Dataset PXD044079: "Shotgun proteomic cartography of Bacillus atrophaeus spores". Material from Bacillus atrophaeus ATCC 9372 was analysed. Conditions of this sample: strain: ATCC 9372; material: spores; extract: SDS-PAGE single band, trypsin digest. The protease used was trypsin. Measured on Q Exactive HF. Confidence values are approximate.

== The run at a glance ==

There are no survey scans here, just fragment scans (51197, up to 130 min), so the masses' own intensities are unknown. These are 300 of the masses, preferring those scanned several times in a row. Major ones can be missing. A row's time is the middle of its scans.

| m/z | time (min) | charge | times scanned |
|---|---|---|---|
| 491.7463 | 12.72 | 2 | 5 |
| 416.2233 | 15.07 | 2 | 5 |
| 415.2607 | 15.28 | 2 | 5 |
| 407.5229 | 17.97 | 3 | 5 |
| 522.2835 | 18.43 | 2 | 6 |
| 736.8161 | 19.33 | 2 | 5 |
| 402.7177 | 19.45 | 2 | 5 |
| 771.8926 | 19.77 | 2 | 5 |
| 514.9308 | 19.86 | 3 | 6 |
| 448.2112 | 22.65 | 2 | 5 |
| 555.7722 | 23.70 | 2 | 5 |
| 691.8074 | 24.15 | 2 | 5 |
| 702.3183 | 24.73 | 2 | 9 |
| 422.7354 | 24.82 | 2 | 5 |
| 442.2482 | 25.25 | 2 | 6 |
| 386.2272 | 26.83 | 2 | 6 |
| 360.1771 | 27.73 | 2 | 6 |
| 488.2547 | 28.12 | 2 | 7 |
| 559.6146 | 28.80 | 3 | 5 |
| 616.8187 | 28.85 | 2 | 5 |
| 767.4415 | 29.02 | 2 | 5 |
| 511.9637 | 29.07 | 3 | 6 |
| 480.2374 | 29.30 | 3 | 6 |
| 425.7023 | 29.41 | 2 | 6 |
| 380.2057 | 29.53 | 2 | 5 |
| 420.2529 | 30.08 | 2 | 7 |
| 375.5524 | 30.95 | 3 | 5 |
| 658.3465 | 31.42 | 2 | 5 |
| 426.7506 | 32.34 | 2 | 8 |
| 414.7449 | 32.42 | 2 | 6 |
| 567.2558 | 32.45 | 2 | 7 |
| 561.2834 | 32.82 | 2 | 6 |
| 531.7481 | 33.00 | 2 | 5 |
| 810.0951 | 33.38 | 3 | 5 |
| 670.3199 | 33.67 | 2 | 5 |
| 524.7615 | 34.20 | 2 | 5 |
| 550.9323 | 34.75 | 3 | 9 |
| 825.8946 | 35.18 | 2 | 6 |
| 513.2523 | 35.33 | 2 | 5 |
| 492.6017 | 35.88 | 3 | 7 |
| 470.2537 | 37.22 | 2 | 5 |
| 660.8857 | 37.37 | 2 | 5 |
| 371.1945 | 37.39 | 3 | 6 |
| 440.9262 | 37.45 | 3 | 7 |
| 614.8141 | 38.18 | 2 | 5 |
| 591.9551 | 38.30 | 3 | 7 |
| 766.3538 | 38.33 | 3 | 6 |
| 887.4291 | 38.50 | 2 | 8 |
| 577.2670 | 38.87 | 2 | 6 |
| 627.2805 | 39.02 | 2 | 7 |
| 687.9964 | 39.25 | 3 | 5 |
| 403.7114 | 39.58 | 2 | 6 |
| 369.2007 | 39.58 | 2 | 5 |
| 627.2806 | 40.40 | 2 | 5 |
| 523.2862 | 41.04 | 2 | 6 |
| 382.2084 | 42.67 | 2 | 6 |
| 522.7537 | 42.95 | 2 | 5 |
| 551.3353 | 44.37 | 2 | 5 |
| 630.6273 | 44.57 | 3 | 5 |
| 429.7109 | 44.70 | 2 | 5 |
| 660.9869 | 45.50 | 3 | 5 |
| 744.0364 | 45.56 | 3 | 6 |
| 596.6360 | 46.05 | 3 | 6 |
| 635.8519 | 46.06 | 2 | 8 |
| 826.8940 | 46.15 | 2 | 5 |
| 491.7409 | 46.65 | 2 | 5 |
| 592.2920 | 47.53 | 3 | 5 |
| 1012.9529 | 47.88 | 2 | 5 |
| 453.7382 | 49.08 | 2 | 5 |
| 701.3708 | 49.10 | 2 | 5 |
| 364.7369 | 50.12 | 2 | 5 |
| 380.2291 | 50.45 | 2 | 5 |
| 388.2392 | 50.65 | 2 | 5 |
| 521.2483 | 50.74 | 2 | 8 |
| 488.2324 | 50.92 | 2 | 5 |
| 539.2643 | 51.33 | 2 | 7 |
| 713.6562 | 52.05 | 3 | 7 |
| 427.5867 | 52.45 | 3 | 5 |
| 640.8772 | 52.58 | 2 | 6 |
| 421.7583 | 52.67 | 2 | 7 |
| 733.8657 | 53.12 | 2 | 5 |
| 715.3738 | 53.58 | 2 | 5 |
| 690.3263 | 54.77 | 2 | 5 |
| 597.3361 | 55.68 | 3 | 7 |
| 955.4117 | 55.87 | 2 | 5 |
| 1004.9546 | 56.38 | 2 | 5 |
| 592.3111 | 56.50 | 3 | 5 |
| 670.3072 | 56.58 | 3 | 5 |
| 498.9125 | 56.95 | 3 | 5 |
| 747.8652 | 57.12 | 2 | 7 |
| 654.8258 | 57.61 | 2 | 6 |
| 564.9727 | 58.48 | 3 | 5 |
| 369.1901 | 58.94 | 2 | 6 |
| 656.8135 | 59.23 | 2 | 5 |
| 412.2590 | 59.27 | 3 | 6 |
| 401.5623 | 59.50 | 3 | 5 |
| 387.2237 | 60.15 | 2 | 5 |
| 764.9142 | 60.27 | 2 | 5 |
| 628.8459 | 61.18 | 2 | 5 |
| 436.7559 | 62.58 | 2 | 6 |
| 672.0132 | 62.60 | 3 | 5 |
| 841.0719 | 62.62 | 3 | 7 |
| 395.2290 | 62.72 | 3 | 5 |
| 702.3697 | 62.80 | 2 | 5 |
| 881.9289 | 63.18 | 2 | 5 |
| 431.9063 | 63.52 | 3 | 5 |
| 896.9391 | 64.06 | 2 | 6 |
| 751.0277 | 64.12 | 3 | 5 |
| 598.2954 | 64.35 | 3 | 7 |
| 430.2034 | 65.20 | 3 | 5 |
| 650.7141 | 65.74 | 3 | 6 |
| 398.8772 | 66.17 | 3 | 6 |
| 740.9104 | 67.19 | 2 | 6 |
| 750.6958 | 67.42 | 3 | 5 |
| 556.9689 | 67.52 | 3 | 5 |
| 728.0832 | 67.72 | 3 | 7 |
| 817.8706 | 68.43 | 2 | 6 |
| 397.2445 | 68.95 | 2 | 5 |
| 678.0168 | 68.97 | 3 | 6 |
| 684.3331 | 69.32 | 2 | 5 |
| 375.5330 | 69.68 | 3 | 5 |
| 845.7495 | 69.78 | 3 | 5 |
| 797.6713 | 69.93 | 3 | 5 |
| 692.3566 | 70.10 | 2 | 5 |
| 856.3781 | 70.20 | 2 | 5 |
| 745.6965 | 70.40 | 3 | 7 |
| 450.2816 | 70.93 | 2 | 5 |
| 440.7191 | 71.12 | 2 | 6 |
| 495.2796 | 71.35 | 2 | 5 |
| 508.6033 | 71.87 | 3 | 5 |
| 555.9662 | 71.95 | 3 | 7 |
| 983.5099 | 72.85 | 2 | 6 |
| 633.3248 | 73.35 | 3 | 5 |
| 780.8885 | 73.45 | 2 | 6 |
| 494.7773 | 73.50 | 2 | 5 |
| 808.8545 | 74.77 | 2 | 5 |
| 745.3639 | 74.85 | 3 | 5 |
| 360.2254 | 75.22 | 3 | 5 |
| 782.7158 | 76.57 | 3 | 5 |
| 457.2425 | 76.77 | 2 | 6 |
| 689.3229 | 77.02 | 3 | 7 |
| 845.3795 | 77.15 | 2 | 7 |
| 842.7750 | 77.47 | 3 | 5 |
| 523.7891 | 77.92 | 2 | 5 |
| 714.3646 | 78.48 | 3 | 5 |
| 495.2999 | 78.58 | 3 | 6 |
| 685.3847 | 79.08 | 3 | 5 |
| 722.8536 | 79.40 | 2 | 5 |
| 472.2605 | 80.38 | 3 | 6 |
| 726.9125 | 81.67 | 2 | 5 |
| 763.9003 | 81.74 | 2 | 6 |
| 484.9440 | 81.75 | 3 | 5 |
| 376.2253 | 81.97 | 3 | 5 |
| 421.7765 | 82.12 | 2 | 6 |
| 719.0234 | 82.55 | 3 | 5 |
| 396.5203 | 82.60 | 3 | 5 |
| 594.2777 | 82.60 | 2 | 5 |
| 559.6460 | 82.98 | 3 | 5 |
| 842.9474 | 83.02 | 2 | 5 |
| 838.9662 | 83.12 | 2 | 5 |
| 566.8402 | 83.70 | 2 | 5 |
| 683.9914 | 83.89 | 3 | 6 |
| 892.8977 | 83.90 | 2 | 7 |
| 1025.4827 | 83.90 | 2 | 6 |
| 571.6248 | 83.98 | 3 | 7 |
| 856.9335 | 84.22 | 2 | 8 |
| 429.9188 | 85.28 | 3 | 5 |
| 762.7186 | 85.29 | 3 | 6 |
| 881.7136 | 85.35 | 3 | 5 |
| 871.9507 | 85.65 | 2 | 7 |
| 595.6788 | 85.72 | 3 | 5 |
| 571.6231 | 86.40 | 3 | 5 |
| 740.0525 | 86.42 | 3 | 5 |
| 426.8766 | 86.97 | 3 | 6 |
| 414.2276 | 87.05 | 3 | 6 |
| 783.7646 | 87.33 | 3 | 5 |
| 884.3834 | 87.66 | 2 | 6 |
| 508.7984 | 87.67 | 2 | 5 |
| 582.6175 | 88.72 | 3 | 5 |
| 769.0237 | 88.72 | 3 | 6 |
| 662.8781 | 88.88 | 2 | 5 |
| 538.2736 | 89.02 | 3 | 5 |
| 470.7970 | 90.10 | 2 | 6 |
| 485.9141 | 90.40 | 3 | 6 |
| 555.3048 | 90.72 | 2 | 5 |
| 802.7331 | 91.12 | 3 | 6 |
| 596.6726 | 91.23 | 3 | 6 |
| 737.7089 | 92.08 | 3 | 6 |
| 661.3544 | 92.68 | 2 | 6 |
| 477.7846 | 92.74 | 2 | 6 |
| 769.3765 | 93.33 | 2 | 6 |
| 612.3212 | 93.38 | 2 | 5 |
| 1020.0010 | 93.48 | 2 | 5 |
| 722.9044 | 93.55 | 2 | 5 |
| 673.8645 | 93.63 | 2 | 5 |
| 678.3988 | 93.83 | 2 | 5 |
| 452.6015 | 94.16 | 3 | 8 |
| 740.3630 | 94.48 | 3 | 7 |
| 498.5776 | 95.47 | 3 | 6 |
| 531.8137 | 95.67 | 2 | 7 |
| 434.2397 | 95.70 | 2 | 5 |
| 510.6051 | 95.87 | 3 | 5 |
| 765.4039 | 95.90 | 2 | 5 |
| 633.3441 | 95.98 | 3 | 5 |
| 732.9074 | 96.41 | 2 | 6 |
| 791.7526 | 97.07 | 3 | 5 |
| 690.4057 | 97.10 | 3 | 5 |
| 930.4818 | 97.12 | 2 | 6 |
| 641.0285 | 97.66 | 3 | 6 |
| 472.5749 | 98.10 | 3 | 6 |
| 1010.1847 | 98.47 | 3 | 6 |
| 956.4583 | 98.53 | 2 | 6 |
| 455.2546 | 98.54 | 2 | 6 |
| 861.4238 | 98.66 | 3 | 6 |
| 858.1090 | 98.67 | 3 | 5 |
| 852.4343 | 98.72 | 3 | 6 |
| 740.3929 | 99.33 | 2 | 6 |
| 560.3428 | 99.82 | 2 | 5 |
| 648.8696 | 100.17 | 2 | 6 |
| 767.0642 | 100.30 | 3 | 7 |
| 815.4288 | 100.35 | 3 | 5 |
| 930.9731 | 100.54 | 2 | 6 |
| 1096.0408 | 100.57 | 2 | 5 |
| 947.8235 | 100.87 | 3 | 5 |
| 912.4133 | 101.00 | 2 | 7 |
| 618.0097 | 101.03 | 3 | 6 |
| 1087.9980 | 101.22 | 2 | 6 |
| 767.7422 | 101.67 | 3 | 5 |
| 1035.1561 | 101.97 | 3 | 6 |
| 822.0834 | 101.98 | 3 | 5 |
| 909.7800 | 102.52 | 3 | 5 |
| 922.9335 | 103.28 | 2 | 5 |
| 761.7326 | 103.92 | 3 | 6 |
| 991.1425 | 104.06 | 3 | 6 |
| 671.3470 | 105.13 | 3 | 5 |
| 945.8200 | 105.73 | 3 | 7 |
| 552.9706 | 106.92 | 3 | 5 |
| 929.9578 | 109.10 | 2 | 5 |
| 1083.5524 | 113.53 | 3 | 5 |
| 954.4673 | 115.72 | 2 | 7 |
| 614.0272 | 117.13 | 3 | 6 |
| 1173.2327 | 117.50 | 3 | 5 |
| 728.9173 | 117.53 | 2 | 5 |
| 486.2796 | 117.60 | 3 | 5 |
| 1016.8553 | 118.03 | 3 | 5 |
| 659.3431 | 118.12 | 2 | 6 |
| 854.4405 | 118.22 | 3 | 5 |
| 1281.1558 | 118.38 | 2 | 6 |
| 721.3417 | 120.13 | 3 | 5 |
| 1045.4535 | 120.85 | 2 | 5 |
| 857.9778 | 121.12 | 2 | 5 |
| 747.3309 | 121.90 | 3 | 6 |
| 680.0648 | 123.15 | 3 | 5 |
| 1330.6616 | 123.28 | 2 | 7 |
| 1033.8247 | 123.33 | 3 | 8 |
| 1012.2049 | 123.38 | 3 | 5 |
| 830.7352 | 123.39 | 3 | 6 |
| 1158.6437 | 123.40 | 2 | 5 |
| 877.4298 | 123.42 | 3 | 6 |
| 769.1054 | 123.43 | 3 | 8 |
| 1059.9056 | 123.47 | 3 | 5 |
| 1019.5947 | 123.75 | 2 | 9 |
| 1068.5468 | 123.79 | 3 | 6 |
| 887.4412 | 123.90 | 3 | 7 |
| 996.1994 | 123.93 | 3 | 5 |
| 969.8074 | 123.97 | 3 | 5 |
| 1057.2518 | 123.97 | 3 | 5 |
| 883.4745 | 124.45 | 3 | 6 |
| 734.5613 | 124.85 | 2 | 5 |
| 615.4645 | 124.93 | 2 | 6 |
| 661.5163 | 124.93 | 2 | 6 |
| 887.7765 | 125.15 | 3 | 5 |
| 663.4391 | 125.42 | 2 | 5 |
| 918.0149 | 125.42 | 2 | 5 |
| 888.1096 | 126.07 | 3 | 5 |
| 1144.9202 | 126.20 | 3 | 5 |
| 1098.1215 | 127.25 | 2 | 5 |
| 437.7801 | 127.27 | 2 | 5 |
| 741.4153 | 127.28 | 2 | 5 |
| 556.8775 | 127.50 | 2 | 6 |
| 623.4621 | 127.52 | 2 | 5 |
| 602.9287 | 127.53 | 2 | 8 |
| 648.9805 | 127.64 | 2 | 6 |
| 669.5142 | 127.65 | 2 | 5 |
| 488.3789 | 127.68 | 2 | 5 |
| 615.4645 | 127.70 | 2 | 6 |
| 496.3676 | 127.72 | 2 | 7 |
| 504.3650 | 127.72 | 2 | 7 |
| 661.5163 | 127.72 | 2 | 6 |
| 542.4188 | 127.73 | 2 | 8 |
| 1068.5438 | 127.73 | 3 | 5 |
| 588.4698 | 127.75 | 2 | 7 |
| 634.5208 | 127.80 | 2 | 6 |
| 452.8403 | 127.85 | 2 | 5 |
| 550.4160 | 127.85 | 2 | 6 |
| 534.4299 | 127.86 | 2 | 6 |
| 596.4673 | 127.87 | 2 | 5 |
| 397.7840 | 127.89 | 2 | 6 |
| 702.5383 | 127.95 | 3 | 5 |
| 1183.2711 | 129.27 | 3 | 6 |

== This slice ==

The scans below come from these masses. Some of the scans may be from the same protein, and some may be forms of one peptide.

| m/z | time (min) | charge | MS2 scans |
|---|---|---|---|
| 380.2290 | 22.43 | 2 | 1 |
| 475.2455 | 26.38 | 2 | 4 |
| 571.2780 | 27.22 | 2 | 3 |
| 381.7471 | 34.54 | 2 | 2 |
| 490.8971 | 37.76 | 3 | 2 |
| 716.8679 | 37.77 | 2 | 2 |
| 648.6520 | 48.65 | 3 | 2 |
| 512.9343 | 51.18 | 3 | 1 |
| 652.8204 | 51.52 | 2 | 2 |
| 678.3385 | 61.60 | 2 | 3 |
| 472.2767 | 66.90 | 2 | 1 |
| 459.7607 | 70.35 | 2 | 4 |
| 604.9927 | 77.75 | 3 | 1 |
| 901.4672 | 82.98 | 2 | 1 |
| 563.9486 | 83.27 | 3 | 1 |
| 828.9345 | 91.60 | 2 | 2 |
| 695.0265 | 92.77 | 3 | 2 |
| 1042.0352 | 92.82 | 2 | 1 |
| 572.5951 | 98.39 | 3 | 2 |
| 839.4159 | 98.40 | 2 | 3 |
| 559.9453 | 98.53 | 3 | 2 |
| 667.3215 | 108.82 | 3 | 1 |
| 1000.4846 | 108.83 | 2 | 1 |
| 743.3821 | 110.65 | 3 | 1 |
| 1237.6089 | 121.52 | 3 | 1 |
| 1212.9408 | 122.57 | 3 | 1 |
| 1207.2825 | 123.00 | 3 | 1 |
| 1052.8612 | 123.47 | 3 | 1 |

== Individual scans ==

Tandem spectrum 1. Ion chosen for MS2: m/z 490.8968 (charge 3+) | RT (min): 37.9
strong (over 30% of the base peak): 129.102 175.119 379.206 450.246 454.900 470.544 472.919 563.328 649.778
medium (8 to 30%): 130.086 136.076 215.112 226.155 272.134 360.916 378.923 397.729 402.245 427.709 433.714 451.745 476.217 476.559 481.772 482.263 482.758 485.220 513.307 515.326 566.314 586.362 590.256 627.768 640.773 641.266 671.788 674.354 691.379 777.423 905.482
What each peak is:
y1+ 175.119
y2-NH3+ 272.134
y3+ 402.245
y7++ 427.709
precursor-NH3+++ 485.220
y4+ 515.326
y5+ 586.362
y11++ 671.788
Peptide call: KTEEETEAIINR plus a calcium ion in place of two protons (+37.947 Da), site not determined
Confidence: 0.90
Close rivals: none in contention

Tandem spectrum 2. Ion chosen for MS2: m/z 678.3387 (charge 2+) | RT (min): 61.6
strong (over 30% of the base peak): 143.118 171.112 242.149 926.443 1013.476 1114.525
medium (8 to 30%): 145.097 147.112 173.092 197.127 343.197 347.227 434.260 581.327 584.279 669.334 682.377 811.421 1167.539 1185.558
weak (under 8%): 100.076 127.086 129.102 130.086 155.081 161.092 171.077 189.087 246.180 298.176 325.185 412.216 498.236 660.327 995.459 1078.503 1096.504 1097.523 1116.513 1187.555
What each peak is:
y1-H2O+ 129.102
y1-NH3+ 130.086
a2+ 143.118
internal-AT-CO 145.097
y1+ 147.112
internal-AT-H2O 155.081
internal-TS-CO 161.092
internal-TS-H2O 171.077
b2+ 171.112
internal-AT 173.092
internal-TS 189.087
b3+ 242.149
y2+ 246.180
b4-H2O+ 325.185
b4+ 343.197
y3+ 347.227
b5-H2O+ 412.216
y4+ 434.260
y9-H2O++ 498.236
y5+ 581.327
y11-H2O++ 584.279
precursor-H2O++ 669.334
y6+ 682.377
y7+ 811.421
y8+ 926.443
y9-H2O+ 995.459
y9+ 1013.476
y10-H2O+ 1096.504
y10+ 1114.525
y11-H2O+ 1167.539
y11+ 1185.558
Peptide call: GLATSDETFSTVK
Confidence: 0.99
Close rivals: none in contention

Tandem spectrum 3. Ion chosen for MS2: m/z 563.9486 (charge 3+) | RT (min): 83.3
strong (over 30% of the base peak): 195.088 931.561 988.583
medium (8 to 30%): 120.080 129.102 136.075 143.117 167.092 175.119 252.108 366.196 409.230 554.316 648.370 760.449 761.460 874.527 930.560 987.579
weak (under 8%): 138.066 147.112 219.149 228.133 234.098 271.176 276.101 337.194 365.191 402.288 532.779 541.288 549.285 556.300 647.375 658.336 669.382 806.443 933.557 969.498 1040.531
What each peak is:
imm. F 120.080
imm. Y 136.075
y1+ 175.119
b3+ 276.101
y3+ 409.230
y4+ 556.300
y10++ 658.336
y5+ 669.382
y6+ 806.443
y7+ 969.498
y8+ 1040.531
Peptide call: SGMVFQAYHLFPHR
Confidence: 0.99
Close rivals: none in contention

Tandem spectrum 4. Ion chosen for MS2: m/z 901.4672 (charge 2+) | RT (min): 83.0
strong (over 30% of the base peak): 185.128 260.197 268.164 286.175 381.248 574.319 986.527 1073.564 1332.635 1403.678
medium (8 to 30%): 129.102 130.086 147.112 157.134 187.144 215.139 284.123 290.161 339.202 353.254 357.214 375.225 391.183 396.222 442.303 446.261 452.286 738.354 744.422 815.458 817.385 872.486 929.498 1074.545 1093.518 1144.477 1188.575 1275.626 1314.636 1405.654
What each peak is:
y1-H2O+ 129.102
y1-NH3+ 130.086
y1+ 147.112
a2+ 157.134
b2+ 185.128
internal-LT-CO 187.144
internal-LT 215.139
y2+ 260.197
b3-H2O+ 268.164
b3+ 286.175
y3-H2O+ 357.214
y3+ 375.225
b4-H2O+ 381.248
y4+ 446.261
b5-H2O+ 452.286
y5+ 574.319
y7+ 744.422
y8+ 815.458
y9+ 872.486
y10+ 929.498
y11+ 986.527
y12+ 1073.564
y13+ 1188.575
y14+ 1275.626
y15-H2O+ 1314.636
y15+ 1332.635
y16+ 1403.678
Peptide call: ALTIAGSDSGGGAGIQADLK
Confidence: 0.99
Close rivals: none in contention

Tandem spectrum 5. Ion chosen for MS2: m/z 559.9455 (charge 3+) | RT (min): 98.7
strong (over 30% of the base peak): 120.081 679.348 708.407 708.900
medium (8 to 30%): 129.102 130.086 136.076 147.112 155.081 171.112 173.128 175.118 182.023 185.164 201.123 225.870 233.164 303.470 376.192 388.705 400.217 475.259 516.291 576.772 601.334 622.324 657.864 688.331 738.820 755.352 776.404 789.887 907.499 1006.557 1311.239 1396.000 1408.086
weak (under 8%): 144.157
What each peak is:
imm. F 120.081
a2+ 171.112
y1+ 175.118
y3+ 376.192
y7++ 388.705
y4+ 475.259
y10++ 576.772
y5+ 622.324
y6+ 679.348
b7+ 755.352
y7+ 776.404
Peptide call: TPVEVNDFPGFVSNR
Confidence: 0.99
Close rivals: none in contention

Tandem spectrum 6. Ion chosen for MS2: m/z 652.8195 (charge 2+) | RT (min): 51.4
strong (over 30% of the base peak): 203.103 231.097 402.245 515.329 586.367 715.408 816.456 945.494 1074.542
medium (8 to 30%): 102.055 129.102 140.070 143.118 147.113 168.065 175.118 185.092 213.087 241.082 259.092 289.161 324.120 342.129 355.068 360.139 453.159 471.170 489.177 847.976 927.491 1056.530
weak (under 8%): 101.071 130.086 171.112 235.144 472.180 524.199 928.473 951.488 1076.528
Compared with scan 1, this peptide measures about 166.04 Da lighter. The peaks in common include scan 1's y1+, y3+, y4+ and y5+.
What each peak is:
imm. E 102.055
y1+ 175.118
a2+ 203.103
b2-H2O+ 213.087
b2+ 231.097
internal-EE-H2O 241.082
internal-EE 259.092
y2+ 289.161
b3-H2O+ 342.129
b3+ 360.139
y3+ 402.245
b4-H2O+ 471.170
b4+ 489.177
y4+ 515.329
y5+ 586.367
y6+ 715.408
y7+ 816.456
y8-H2O+ 927.491
y8-NH3+ 928.473
y8+ 945.494
y9-H2O+ 1056.530
y9+ 1074.542
Peptide call: TEEETEAIINR
Confidence: 0.99
Close rivals: none in contention

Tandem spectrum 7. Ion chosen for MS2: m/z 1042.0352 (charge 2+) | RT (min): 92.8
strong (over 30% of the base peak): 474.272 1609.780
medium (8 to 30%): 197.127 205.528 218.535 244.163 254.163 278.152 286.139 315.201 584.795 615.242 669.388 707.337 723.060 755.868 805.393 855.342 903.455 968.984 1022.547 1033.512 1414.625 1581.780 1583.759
What each peak is:
internal-PV 197.127
b2+ 254.163
y2+ 278.152
y4+ 474.272
b10++ 584.795
b12++ 707.337
b13++ 755.868
b14++ 805.393
b16++ 903.455
b17++ 968.984
precursor-NH3++ 1033.512
b14+ 1609.780
Peptide call: RPESIIGMHFMNPVPVMK
Confidence: 0.90
Close rivals: none in contention

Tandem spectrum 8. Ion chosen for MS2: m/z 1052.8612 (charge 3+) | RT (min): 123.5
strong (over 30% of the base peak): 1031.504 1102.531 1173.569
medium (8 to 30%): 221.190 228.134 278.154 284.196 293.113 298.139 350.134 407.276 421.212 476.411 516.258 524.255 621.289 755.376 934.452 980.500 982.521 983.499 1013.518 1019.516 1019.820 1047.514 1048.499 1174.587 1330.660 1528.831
What each peak is:
internal-GVA 228.134
y2+ 278.154
internal-APE 298.139
internal-YEG 350.134
y9++ 516.258
y5+ 621.289
y8+ 934.452
b9-NH3+ 980.500
y9+ 1031.504
y10+ 1102.531
y11+ 1173.569
Peptide call: VLLPM[Oxidation]INEAVYC[Carbamidomethyl]IYEGVAAPEAIDEVMK isolated at M+3
Confidence: 0.60
Close rivals: none in contention

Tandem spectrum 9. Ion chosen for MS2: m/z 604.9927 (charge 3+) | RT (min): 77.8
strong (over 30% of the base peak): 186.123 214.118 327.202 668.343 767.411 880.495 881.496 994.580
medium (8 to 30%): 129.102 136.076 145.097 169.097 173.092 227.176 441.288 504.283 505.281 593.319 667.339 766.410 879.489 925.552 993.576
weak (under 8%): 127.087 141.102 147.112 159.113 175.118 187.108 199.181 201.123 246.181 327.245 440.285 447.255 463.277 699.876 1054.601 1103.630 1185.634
What each peak is:
a2+ 145.097
b2+ 173.092
y1+ 175.118
y8++ 463.277
y10++ 593.319
y12++ 699.876
y8+ 925.552
y9+ 1054.601
y10+ 1185.634
Peptide call: TALENVMEGPIQVQKR
Confidence: 0.90
Close rivals: none in contention

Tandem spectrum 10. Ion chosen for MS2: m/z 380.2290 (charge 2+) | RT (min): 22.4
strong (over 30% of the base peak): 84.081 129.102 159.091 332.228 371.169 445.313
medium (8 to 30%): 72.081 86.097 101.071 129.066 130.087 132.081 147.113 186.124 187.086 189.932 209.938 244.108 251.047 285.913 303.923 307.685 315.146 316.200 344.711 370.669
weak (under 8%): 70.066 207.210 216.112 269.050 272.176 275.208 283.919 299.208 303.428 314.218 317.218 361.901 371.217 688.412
What each peak is:
imm. K-NH3 84.081
imm. L/I 86.097
a2+ 101.071
b2+ 129.066
y1-H2O+ 129.102
y1-NH3+ 130.087
y1+ 147.113
imm. W 159.091
internal-GK 186.124
internal-GW-CO 216.112
internal-GW 244.108
y2+ 275.208
internal-LGK 299.208
y5-NH3++ 307.685
y3-H2O+ 314.218
b3+ 315.146
y5++ 316.200
y3+ 332.228
y6++ 344.711
y4+ 445.313
y6+ 688.412
Peptide call: AGWLGKK
Confidence: 0.99
Close rivals: none in contention

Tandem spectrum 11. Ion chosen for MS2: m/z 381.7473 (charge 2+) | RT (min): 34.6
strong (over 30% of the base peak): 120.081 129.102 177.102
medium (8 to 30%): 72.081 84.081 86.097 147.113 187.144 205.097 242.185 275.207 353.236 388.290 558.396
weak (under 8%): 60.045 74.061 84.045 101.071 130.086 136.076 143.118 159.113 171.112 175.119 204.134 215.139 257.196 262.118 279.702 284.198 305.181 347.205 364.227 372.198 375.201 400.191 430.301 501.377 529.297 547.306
What each peak is:
imm. K-NH3 84.081
imm. L/I 86.097
imm. F 120.081
y1-H2O+ 129.102
y1-NH3+ 130.086
internal-GI-CO 143.118
y1+ 147.113
internal-GI 171.112
a2+ 177.102
b2+ 205.097
internal-IK 242.185
y2-H2O+ 257.196
b3+ 262.118
y2+ 275.207
y5++ 279.702
internal-GII 284.198
a4+ 347.205
y6++ 353.236
b4+ 375.201
y3+ 388.290
y4+ 501.377
y5+ 558.396
Peptide call: GFGIIKK
Confidence: 0.99
Close rivals: none in contention

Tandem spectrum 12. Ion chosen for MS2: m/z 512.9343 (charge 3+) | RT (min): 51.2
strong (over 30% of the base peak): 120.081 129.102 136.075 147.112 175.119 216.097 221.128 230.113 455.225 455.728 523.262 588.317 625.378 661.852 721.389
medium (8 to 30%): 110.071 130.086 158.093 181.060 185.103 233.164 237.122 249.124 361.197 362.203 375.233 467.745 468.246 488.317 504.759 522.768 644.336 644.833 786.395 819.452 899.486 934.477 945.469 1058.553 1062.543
What each peak is:
imm. H 110.071
imm. F 120.081
y1-H2O+ 129.102
y1-NH3+ 130.086
imm. Y 136.075
y1+ 147.112
a2+ 221.128
b2+ 249.124
y6++ 361.197
y3+ 362.203
y11++ 644.336
y11++ iso1 644.833
y6+ 721.389
y8+ 945.469
y9+ 1058.553
Peptide call: TFTQISHPYVNTK isolated at M+1
Confidence: 0.99
Close rivals: none in contention

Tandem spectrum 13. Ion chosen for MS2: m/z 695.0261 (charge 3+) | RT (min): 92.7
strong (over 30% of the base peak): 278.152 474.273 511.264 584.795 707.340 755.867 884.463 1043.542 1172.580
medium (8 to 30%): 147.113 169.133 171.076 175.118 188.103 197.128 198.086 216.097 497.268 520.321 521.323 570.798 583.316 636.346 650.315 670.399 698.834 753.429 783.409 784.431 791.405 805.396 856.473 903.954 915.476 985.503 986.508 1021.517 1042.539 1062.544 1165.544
Same neutral mass as scan 7, in a different charge state and at about the same time. The peaks in common include that scan's b10++, b12++, b13++, b14++, y2+ and y4+.
What each peak is:
y1+ 147.113
internal-PV-CO 169.133
internal-PV 197.128
y2+ 278.152
y4+ 474.273
b9++ 511.264
b5+ 583.316
b10++ 584.795
b11++ 650.315
y6+ 670.399
b12-NH3++ 698.834
b12++ 707.340
b7+ 753.429
b13++ 755.867
y7+ 784.431
b14++ 805.396
a8+ 856.473
b8+ 884.463
y8+ 915.476
b9+ 1021.517
y9+ 1062.544
Peptide call: RPESIIGMHFMNPVPVMK
Confidence: 0.99
Close rivals: none in contention

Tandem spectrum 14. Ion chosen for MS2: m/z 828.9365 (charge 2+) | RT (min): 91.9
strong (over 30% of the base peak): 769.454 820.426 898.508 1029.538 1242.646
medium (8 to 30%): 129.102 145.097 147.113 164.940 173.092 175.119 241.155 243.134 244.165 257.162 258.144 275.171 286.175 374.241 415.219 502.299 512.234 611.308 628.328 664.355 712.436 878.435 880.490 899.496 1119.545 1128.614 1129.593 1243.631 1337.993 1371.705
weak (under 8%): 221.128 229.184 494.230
Against scan 9, the neutral mass is about 156.10 Da lighter. Shared peaks include scan 9's b2+. Shifted by that mass: that scan's y8+ to 769.454 (y7+ here), y9+ to 898.508 (y8+ here), y10+ to 1029.538 (y9+ here).
What each peak is:
y1-H2O+ 129.102
a2+ 145.097
y1+ 147.113
b2+ 173.092
internal-LE 243.134
y2-H2O+ 257.162
y2-NH3+ 258.144
y2+ 275.171
b3+ 286.175
y3+ 374.241
b4+ 415.219
y4+ 502.299
b5-NH3+ 512.234
b6-NH3+ 611.308
b6+ 628.328
y6+ 712.436
y7+ 769.454
precursor-NH3++ 820.426
y8-H2O+ 880.490
y8+ 898.508
y9+ 1029.538
y10+ 1128.614
y11+ 1242.646
y12+ 1371.705
Peptide call: TALENVMEGPIQVQK
Confidence: 0.99
Close rivals: none in contention

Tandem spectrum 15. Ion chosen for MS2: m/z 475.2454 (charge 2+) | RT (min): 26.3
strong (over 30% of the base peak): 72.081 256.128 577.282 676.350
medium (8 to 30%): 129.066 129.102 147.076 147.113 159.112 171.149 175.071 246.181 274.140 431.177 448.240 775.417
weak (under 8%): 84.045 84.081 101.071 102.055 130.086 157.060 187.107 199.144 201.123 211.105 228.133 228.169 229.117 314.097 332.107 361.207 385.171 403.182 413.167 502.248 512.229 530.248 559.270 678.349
What each peak is:
imm. V 72.081
imm. E-H2O 84.045
imm. K-NH3 84.081
imm. E 102.055
y1-H2O+ 129.102
y1-NH3+ 130.086
a2+ 147.076
y1+ 147.113
b2-H2O+ 157.060
internal-SV-CO 159.112
internal-VV-CO 171.149
b2+ 175.071
internal-SV 187.107
internal-VV 199.144
internal-VE-CO 201.123
y2-H2O+ 228.169
internal-VE 229.117
y2+ 246.181
b3-H2O+ 256.128
b3+ 274.140
internal-ESD-H2O 314.097
internal-ESD 332.107
y3+ 361.207
internal-VESD 431.177
y4+ 448.240
b5+ 502.248
y5-H2O+ 559.270
y5+ 577.282
y6+ 676.350
y7+ 775.417
Peptide call: SSVVESDVK
Confidence: 0.99
Close rivals: none in contention

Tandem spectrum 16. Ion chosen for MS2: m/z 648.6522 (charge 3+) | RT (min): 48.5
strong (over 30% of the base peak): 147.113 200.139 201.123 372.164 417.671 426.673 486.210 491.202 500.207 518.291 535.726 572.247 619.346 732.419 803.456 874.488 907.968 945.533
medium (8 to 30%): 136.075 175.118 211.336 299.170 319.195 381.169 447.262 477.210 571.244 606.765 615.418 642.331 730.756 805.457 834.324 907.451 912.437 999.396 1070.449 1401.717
What each peak is:
y1+ 147.113
y2-H2O+ 200.139
y2-NH3+ 201.123
y3+ 319.195
b8-H2O++ 417.671
b8++ 426.673
y4+ 447.262
b9-H2O++ 491.202
b9++ 500.207
y5+ 518.291
b10++ 535.726
b11++ 571.244
b12++ 606.765
y6+ 619.346
y7+ 732.419
y8+ 803.456
b8-H2O+ 834.324
y9+ 874.488
y10+ 945.533
b9+ 999.396
b10+ 1070.449
Peptide call: HTHGTGC[Carbamidomethyl]TFAAALTAQTAK
Confidence: 0.99
Close rivals: none in contention

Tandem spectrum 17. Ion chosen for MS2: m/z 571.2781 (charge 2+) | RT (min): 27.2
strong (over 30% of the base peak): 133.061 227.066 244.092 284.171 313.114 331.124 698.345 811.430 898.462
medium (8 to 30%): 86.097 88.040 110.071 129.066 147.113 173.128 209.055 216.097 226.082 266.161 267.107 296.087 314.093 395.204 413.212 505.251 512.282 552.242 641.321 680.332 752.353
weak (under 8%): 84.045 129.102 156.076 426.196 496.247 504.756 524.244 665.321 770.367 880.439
What each peak is:
imm. E-H2O 84.045
imm. L/I 86.097
a1+ 88.040
imm. H 110.071
y1-H2O+ 129.102
y1+ 147.113
a2+ 216.097
b2-H2O+ 226.082
b2-NH3+ 227.066
b2+ 244.092
y2-H2O+ 266.161
internal-EH 267.107
y2+ 284.171
b3-H2O+ 313.114
b3+ 331.124
y3-H2O+ 395.204
y3+ 413.212
b4-H2O+ 426.196
y9-H2O++ 504.756
y9-NH3++ 505.251
y4+ 512.282
y5+ 641.321
y6-H2O+ 680.332
y6+ 698.345
y7+ 811.430
y8+ 898.462
Peptide call: DQSLGEVEHK
Confidence: 0.99
Close rivals: none in contention

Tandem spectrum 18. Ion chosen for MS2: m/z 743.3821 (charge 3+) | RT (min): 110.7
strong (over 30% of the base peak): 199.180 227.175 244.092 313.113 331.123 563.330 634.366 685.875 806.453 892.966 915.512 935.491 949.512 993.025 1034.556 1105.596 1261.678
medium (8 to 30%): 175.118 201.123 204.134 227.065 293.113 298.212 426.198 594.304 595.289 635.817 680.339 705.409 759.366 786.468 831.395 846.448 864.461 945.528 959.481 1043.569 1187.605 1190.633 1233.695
Compared with scan 17, this peptide measures about 1086.58 Da heavier. Recurring here: scan 17's b2+ and b3+. Moved by the same mass: that scan's y1+ to 1233.695 (y12+ here).
What each peak is:
y1+ 175.118
internal-SL 201.123
b2-NH3+ 227.065
b2+ 244.092
b3-H2O+ 313.113
b3+ 331.123
b4-H2O+ 426.198
y5+ 563.330
y6+ 634.366
y13++ 685.875
y7+ 705.409
y8+ 806.453
y16++ 864.461
y17++ 892.966
y9+ 935.491
y18++ 949.512
y19++ 993.025
y10+ 1034.556
y11+ 1105.596
y12+ 1233.695
Peptide call: DQSLGEVEHKAVETAAGFLAR
Confidence: 0.99
Close rivals: none in contention

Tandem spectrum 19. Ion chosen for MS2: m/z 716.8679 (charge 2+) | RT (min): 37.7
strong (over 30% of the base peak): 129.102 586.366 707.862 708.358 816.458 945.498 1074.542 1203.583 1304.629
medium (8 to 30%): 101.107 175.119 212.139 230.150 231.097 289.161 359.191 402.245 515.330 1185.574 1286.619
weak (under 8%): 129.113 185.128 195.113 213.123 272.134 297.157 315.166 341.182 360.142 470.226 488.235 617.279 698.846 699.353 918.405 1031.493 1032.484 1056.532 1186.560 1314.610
Relative to scan 1, this peptide measures about 37.95 Da lighter. Shared peaks include scan 1's y1+, y3+, y4+ and y5+.
What each peak is:
a1+ 101.107
imm. R 129.113
y1+ 175.119
internal-AI 185.128
b2-H2O+ 212.139
b2-NH3+ 213.123
b2+ 230.150
internal-TE 231.097
y2-NH3+ 272.134
y2+ 289.161
b3-H2O+ 341.182
b3+ 359.191
internal-TEE 360.142
y3+ 402.245
b4-H2O+ 470.226
b4+ 488.235
y4+ 515.330
y5+ 586.366
b5+ 617.279
precursor-H2O++ 707.862
precursor-NH3++ 708.358
y7+ 816.458
b8+ 918.405
y8+ 945.498
b9+ 1031.493
y9-H2O+ 1056.532
y9+ 1074.542
y10-H2O+ 1185.574
y10-NH3+ 1186.560
y10+ 1203.583
y11-H2O+ 1286.619
y11+ 1304.629
Peptide call: KTEEETEAIINR
Confidence: 0.99
Close rivals: none in contention

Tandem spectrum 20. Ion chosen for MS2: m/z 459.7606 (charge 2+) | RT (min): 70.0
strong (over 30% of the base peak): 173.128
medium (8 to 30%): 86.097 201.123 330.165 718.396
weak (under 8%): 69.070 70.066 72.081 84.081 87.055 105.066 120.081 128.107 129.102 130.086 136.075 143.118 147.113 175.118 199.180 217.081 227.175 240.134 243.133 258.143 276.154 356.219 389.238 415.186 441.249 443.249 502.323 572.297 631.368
What each peak is:
imm. K-NH3 84.081
imm. L/I 86.097
y1-H2O+ 129.102
y1-NH3+ 130.086
y1+ 147.113
a2+ 173.128
internal-LL-CO 199.180
b2+ 201.123
internal-SE 217.081
internal-LL 227.175
internal-EL 243.133
y2-H2O+ 258.143
y2+ 276.154
internal-ISE 330.165
internal-ELL 356.219
y3+ 389.238
internal-ISEL 443.249
y4+ 502.323
y5+ 631.368
y6+ 718.396
Peptide call: SISELLEK
Confidence: 0.99
Close rivals: none in contention

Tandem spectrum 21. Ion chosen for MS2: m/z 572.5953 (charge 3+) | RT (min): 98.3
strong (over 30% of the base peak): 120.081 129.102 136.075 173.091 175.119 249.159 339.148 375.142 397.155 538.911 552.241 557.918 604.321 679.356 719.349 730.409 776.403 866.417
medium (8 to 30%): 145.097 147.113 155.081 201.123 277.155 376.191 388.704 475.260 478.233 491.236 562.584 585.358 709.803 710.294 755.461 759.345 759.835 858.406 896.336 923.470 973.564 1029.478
Against scan 5, this peptide measures about 37.95 Da heavier. The peaks in common include scan 5's y1+, y3+, y4+, y6+, y7+ and y7++.
What each peak is:
imm. F 120.081
y1+ 175.119
y3+ 376.191
y7++ 388.704
y4+ 475.260
y14+++ 538.911
y5-H2O+ 604.321
y6+ 679.356
y12++ 709.803
y13++ 759.345
y7+ 776.403
y8+ 923.470
Peptide call: TPVEVNDFPGFVSNR plus a calcium ion in place of two protons (+37.947 Da), site not determined
Confidence: 0.90
Close rivals: none in contention

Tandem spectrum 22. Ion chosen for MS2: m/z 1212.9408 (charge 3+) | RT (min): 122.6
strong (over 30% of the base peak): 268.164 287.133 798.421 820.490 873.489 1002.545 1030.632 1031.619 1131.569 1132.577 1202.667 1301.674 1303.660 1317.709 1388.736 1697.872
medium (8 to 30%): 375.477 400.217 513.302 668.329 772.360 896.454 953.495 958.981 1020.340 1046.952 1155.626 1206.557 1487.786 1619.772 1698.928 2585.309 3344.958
What each peak is:
internal-IGP 268.164
b3+ 287.133
b4+ 400.217
b5+ 513.302
b7-NH3+ 668.329
b8+ 798.421
y8+ 820.490
y10+ 1030.632
y12+ 1202.667
y13+ 1317.709
y14+ 1388.736
y15+ 1487.786
Peptide call: SAQLLDGIDEDM[Oxidation]NSYTIGPIVAN[Deamidated]GDPIGAVVIFSK
Confidence: 0.90
Close rivals: none in contention

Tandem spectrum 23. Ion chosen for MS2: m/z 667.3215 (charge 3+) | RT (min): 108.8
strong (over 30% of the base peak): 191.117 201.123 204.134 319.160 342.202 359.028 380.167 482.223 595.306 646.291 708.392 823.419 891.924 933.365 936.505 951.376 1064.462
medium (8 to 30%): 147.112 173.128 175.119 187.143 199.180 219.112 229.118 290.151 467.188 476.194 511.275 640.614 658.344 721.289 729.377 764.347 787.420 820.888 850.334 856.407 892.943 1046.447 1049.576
What each peak is:
y1+ 147.112
internal-ID-CO 201.123
y2+ 204.134
internal-ID 229.118
y3+ 319.160
internal-IID 342.202
b4+ 380.167
b9-H2O++ 467.188
b9++ 476.194
y4+ 482.223
y5+ 595.306
y6+ 708.392
b7+ 721.289
y7+ 823.419
b8+ 850.334
b9-H2O+ 933.365
y8+ 936.505
b9+ 951.376
b10-H2O+ 1046.447
y9+ 1049.576
b10+ 1064.462
Peptide call: GGHQPEDETIIDLLYDGK
Confidence: 0.90
Close rivals: none in contention

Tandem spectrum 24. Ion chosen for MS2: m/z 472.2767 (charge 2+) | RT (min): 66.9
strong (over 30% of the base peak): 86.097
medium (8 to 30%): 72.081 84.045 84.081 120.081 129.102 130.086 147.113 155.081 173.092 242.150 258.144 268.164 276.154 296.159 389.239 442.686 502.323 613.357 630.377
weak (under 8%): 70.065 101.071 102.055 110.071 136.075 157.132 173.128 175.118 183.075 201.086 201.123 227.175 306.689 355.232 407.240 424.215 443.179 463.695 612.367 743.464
What each peak is:
imm. E-H2O 84.045
imm. K-NH3 84.081
imm. L/I 86.097
imm. Q 101.071
a1+ 102.055
y1-H2O+ 129.102
y1-NH3+ 130.086
y1+ 147.113
a2+ 173.092
b2-H2O+ 183.075
b2+ 201.086
internal-LL 227.175
internal-IQ 242.150
y2-H2O+ 258.144
y2+ 276.154
b3-H2O+ 296.159
y5-H2O++ 306.689
internal-IQL 355.232
y3+ 389.239
b4-H2O+ 424.215
y4+ 502.323
y5-H2O+ 612.367
y5-NH3+ 613.357
y5+ 630.377
y6+ 743.464
Peptide call: EAIQLLEK
Confidence: 0.99
Close rivals: none in contention

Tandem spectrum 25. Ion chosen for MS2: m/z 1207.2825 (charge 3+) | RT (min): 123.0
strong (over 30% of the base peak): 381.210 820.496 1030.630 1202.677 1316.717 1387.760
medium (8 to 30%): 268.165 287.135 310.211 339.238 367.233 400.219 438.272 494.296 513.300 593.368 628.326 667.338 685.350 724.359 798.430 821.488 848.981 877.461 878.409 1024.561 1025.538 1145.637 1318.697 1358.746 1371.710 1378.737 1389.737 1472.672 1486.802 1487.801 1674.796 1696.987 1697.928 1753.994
Relative to scan 22, the neutral mass is about 16.97 Da lighter. Recurring here: that scan's b3+, b4+, b5+, b8+, y8+, y10+ and y12+.
What each peak is:
internal-IGP 268.165
b3+ 287.135
internal-PIV 310.211
internal-GPIV 367.233
y3+ 381.210
b4+ 400.219
internal-PIGAV 438.272
y4+ 494.296
b5+ 513.300
y5+ 593.368
b6+ 628.326
b7-H2O+ 667.338
b7+ 685.350
b8+ 798.430
y8+ 820.496
y17++ 848.981
y10+ 1030.630
y11+ 1145.637
y12+ 1202.677
y13+ 1316.717
y14+ 1387.760
y15+ 1486.802
y15+ iso1 1487.801
y17+ 1696.987
y18+ 1753.994
Peptide call: SAQLLDGIDEDMNSYTIGPIVANGDPIGAVVIFSK
Confidence: 0.99
Close rivals: none in contention

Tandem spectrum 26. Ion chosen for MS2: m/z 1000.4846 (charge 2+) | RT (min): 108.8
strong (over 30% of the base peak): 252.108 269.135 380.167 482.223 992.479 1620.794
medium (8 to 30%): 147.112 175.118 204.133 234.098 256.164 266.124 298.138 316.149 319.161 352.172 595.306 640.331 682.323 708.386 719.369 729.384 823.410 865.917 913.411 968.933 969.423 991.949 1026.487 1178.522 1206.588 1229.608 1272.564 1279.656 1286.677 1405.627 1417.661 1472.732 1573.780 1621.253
The same neutral mass as scan 23, in a different charge state and at about the same time. Shared peaks include scan 23's b4+, y1+, y2+, y3+, y4+, y5+, y6+ and y7+.
What each peak is:
y1+ 147.112
y2+ 204.133
b3-H2O+ 234.098
b3+ 252.108
internal-HQ 266.124
y3+ 319.161
a4+ 352.172
b4+ 380.167
y4+ 482.223
y5+ 595.306
y11++ 640.331
y6+ 708.386
y7+ 823.410
y15-H2O++ 865.917
y11+ 1279.656
y14+ 1620.794
Peptide call: GGHQPEDETIIDLLYDGK
Confidence: 0.99
Close rivals: none in contention

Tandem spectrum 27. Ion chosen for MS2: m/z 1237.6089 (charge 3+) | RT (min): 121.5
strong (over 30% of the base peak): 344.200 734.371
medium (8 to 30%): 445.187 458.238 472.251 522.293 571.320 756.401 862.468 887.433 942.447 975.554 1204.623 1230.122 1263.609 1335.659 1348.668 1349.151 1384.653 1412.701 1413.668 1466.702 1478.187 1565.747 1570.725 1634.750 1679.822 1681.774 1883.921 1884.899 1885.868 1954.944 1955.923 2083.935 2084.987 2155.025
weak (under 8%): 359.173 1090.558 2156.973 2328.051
What each peak is:
b3+ 344.200
y6-NH3++ 359.173
y4+ 522.293
b6+ 571.320
y6+ 734.371
b8+ 756.401
y7+ 862.468
b9+ 887.433
y16++ 942.447
y8+ 975.554
y9+ 1090.558
y10+ 1204.623
y23++ 1263.609
y11+ 1335.659
y25++ 1348.668
y27++ 1412.701
y12+ 1466.702
y28++ 1478.187
y13+ 1565.747
y30++ 1570.725
y32++ 1634.750
y14+ 1679.822
y16+ 1883.921
b21+ 1884.899
y17+ 1954.944
y19+ 2155.025
Peptide call: IMVVGAGQMGAGIAQTAAEAGFNVMMNDLKPDFVEK
Confidence: 0.99
Close rivals: none in contention

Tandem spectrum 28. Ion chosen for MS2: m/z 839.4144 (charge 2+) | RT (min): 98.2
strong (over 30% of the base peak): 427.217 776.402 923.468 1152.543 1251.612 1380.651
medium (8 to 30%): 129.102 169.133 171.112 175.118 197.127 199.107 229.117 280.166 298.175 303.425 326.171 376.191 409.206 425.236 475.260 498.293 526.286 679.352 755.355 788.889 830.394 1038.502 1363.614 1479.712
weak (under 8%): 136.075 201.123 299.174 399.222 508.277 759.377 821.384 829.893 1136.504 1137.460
The same neutral mass as scan 5, at another charge and at about the same time. The peaks in common include scan 5's b7+, y1+, y3+, y4+, y6+ and y7+.
What each peak is:
internal-PV-CO 169.133
a2+ 171.112
y1+ 175.118
internal-PV 197.127
b2+ 199.107
internal-VE-CO 201.123
internal-VE 229.117
b3-H2O+ 280.166
b3+ 298.175
internal-PVE 326.171
y3+ 376.191
a4+ 399.222
b4-H2O+ 409.206
internal-PVEV 425.236
b4+ 427.217
y4+ 475.260
a5+ 498.293
b5-H2O+ 508.277
b5+ 526.286
y6+ 679.352
b7+ 755.355
y7-NH3+ 759.377
y7+ 776.402
y14++ 788.889
y8+ 923.468
y9+ 1038.502
y10+ 1152.543
y11+ 1251.612
y12-NH3+ 1363.614
y12+ 1380.651
y13+ 1479.712
Peptide call: TPVEVNDFPGFVSNR
Confidence: 0.99
Close rivals: none in contention

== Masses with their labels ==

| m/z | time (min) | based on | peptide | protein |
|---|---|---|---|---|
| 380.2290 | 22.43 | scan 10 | AGWLGKK | 3-hydroxybutyryl-CoA dehydrogenase (A0ABM5LYR4) |
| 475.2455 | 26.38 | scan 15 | SSVVESDVK | Transcriptional regulator for sigma-G-dependent genes (A0ABM5M3G8) |
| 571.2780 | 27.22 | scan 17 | DQSLGEVEHK | Transcriptional regulator for sigma-G-dependent genes (A0ABM5M3G8) |
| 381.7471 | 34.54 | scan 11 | GFGIIKK | 3-hydroxybutyryl-CoA dehydrogenase (A0ABM5LYR4) |
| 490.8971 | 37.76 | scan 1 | KTEEETEAIINR and a calcium ion in place of two protons (+37.947 Da), position not fixed by the fragments | 3-hydroxybutyryl-CoA dehydrogenase (A0ABM5LYR4) |
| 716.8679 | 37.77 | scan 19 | KTEEETEAIINR | 3-hydroxybutyryl-CoA dehydrogenase (A0ABM5LYR4) |
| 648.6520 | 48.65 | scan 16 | HTHGTGC[Carbamidomethyl]TFAAALTAQTAK | Hydroxymethylpyrimidine/phosphomethylpyrimidine kinase (A0ABM5LUY3) |
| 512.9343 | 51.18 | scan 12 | TFTQISHPYVNTK isolated at M+1 | Hydroxymethylpyrimidine/phosphomethylpyrimidine kinase (A0ABM5LUY3) |
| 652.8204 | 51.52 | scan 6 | TEEETEAIINR | 3-hydroxybutyryl-CoA dehydrogenase (A0ABM5LYR4) |
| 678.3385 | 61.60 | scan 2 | GLATSDETFSTVK | 3-hydroxybutyryl-CoA dehydrogenase (A0ABM5LYR4) |
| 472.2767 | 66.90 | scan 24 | EAIQLLEK | Cystine ABC transporter (ATP-binding protein) (A0ABM5M484) |
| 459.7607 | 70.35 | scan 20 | SISELLEK | Transcriptional regulator for sigma-G-dependent genes (A0ABM5M3G8) |
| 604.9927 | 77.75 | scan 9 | TALENVMEGPIQVQKR | Cystine ABC transporter (ATP-binding protein) (A0ABM5M484) |
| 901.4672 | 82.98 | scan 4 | ALTIAGSDSGGGAGIQADLK | Hydroxymethylpyrimidine/phosphomethylpyrimidine kinase (A0ABM5LUY3) |
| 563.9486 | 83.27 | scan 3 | SGMVFQAYHLFPHR | Cystine ABC transporter (ATP-binding protein) (A0ABM5M484) |
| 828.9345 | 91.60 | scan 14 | TALENVMEGPIQVQK | Cystine ABC transporter (ATP-binding protein) (A0ABM5M484) |
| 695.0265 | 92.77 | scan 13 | RPESIIGMHFMNPVPVMK | 3-hydroxybutyryl-CoA dehydrogenase (A0ABM5LYR4) |
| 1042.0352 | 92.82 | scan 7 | RPESIIGMHFMNPVPVMK | 3-hydroxybutyryl-CoA dehydrogenase (A0ABM5LYR4) |
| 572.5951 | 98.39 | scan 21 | TPVEVNDFPGFVSNR + a calcium ion in place of two protons (+37.947 Da) (site open) | 3-hydroxybutyryl-CoA dehydrogenase (A0ABM5LYR4) |
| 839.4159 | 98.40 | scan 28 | TPVEVNDFPGFVSNR | 3-hydroxybutyryl-CoA dehydrogenase (A0ABM5LYR4) |
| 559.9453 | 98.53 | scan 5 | TPVEVNDFPGFVSNR | 3-hydroxybutyryl-CoA dehydrogenase (A0ABM5LYR4) |
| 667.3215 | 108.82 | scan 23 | GGHQPEDETIIDLLYDGK | Hydroxymethylpyrimidine/phosphomethylpyrimidine kinase (A0ABM5LUY3) |
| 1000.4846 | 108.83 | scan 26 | GGHQPEDETIIDLLYDGK | Hydroxymethylpyrimidine/phosphomethylpyrimidine kinase (A0ABM5LUY3) |
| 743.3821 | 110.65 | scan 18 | DQSLGEVEHKAVETAAGFLAR | Transcriptional regulator for sigma-G-dependent genes (A0ABM5M3G8) |
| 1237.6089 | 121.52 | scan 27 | IMVVGAGQMGAGIAQTAAEAGFNVMMNDLKPDFVEK | 3-hydroxybutyryl-CoA dehydrogenase (A0ABM5LYR4) |
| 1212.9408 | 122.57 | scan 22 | SAQLLDGIDEDM[Oxidation]NSYTIGPIVAN[Deamidated]GDPIGAVVIFSK | Transcriptional regulator for sigma-G-dependent genes (A0ABM5M3G8) |
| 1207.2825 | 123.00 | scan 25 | SAQLLDGIDEDMNSYTIGPIVANGDPIGAVVIFSK | Transcriptional regulator for sigma-G-dependent genes (A0ABM5M3G8) |
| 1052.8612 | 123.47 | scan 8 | VLLPM[Oxidation]INEAVYC[Carbamidomethyl]IYEGVAAPEAIDEVMK isolated at M+3 (uncertain) | 3-hydroxybutyryl-CoA dehydrogenase (A0ABM5LYR4), if the peptide is right |

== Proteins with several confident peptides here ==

- Scans 1, 2, 5, 6, 7, 10, 11, 13, 19, 21, 27 and 28: 8 peptides of 3-hydroxybutyryl-CoA dehydrogenase (BATR1942_10385, A0ABM5LYR4). These scans cover residues 6-48, 59-70, 132-149, 156-168, 177-191 and 268-274 of its 283 residues. Scan 8 may belong here too.
- Scans 3, 9, 14 and 24: 4 peptides of Cystine ABC transporter (ATP-binding protein) (BATR1942_20470, A0ABM5M484). These scans cover residues 83-112 and 120-127 of its 247 residues.
- Scans 4, 12, 16, 23 and 26: 4 peptides of Hydroxymethylpyrimidine/phosphomethylpyrimidine kinase (BATR1942_03500, A0ABM5LUY3). These scans cover residues 6-25 and 176-225 of its 271 residues.
- Scans 15, 17, 18, 20, 22 and 25: 5 peptides of Transcriptional regulator for sigma-G-dependent genes (BATR1942_18890, A0ABM5M3G8). These scans cover residues 97-104 and 110-174 of its 178 residues.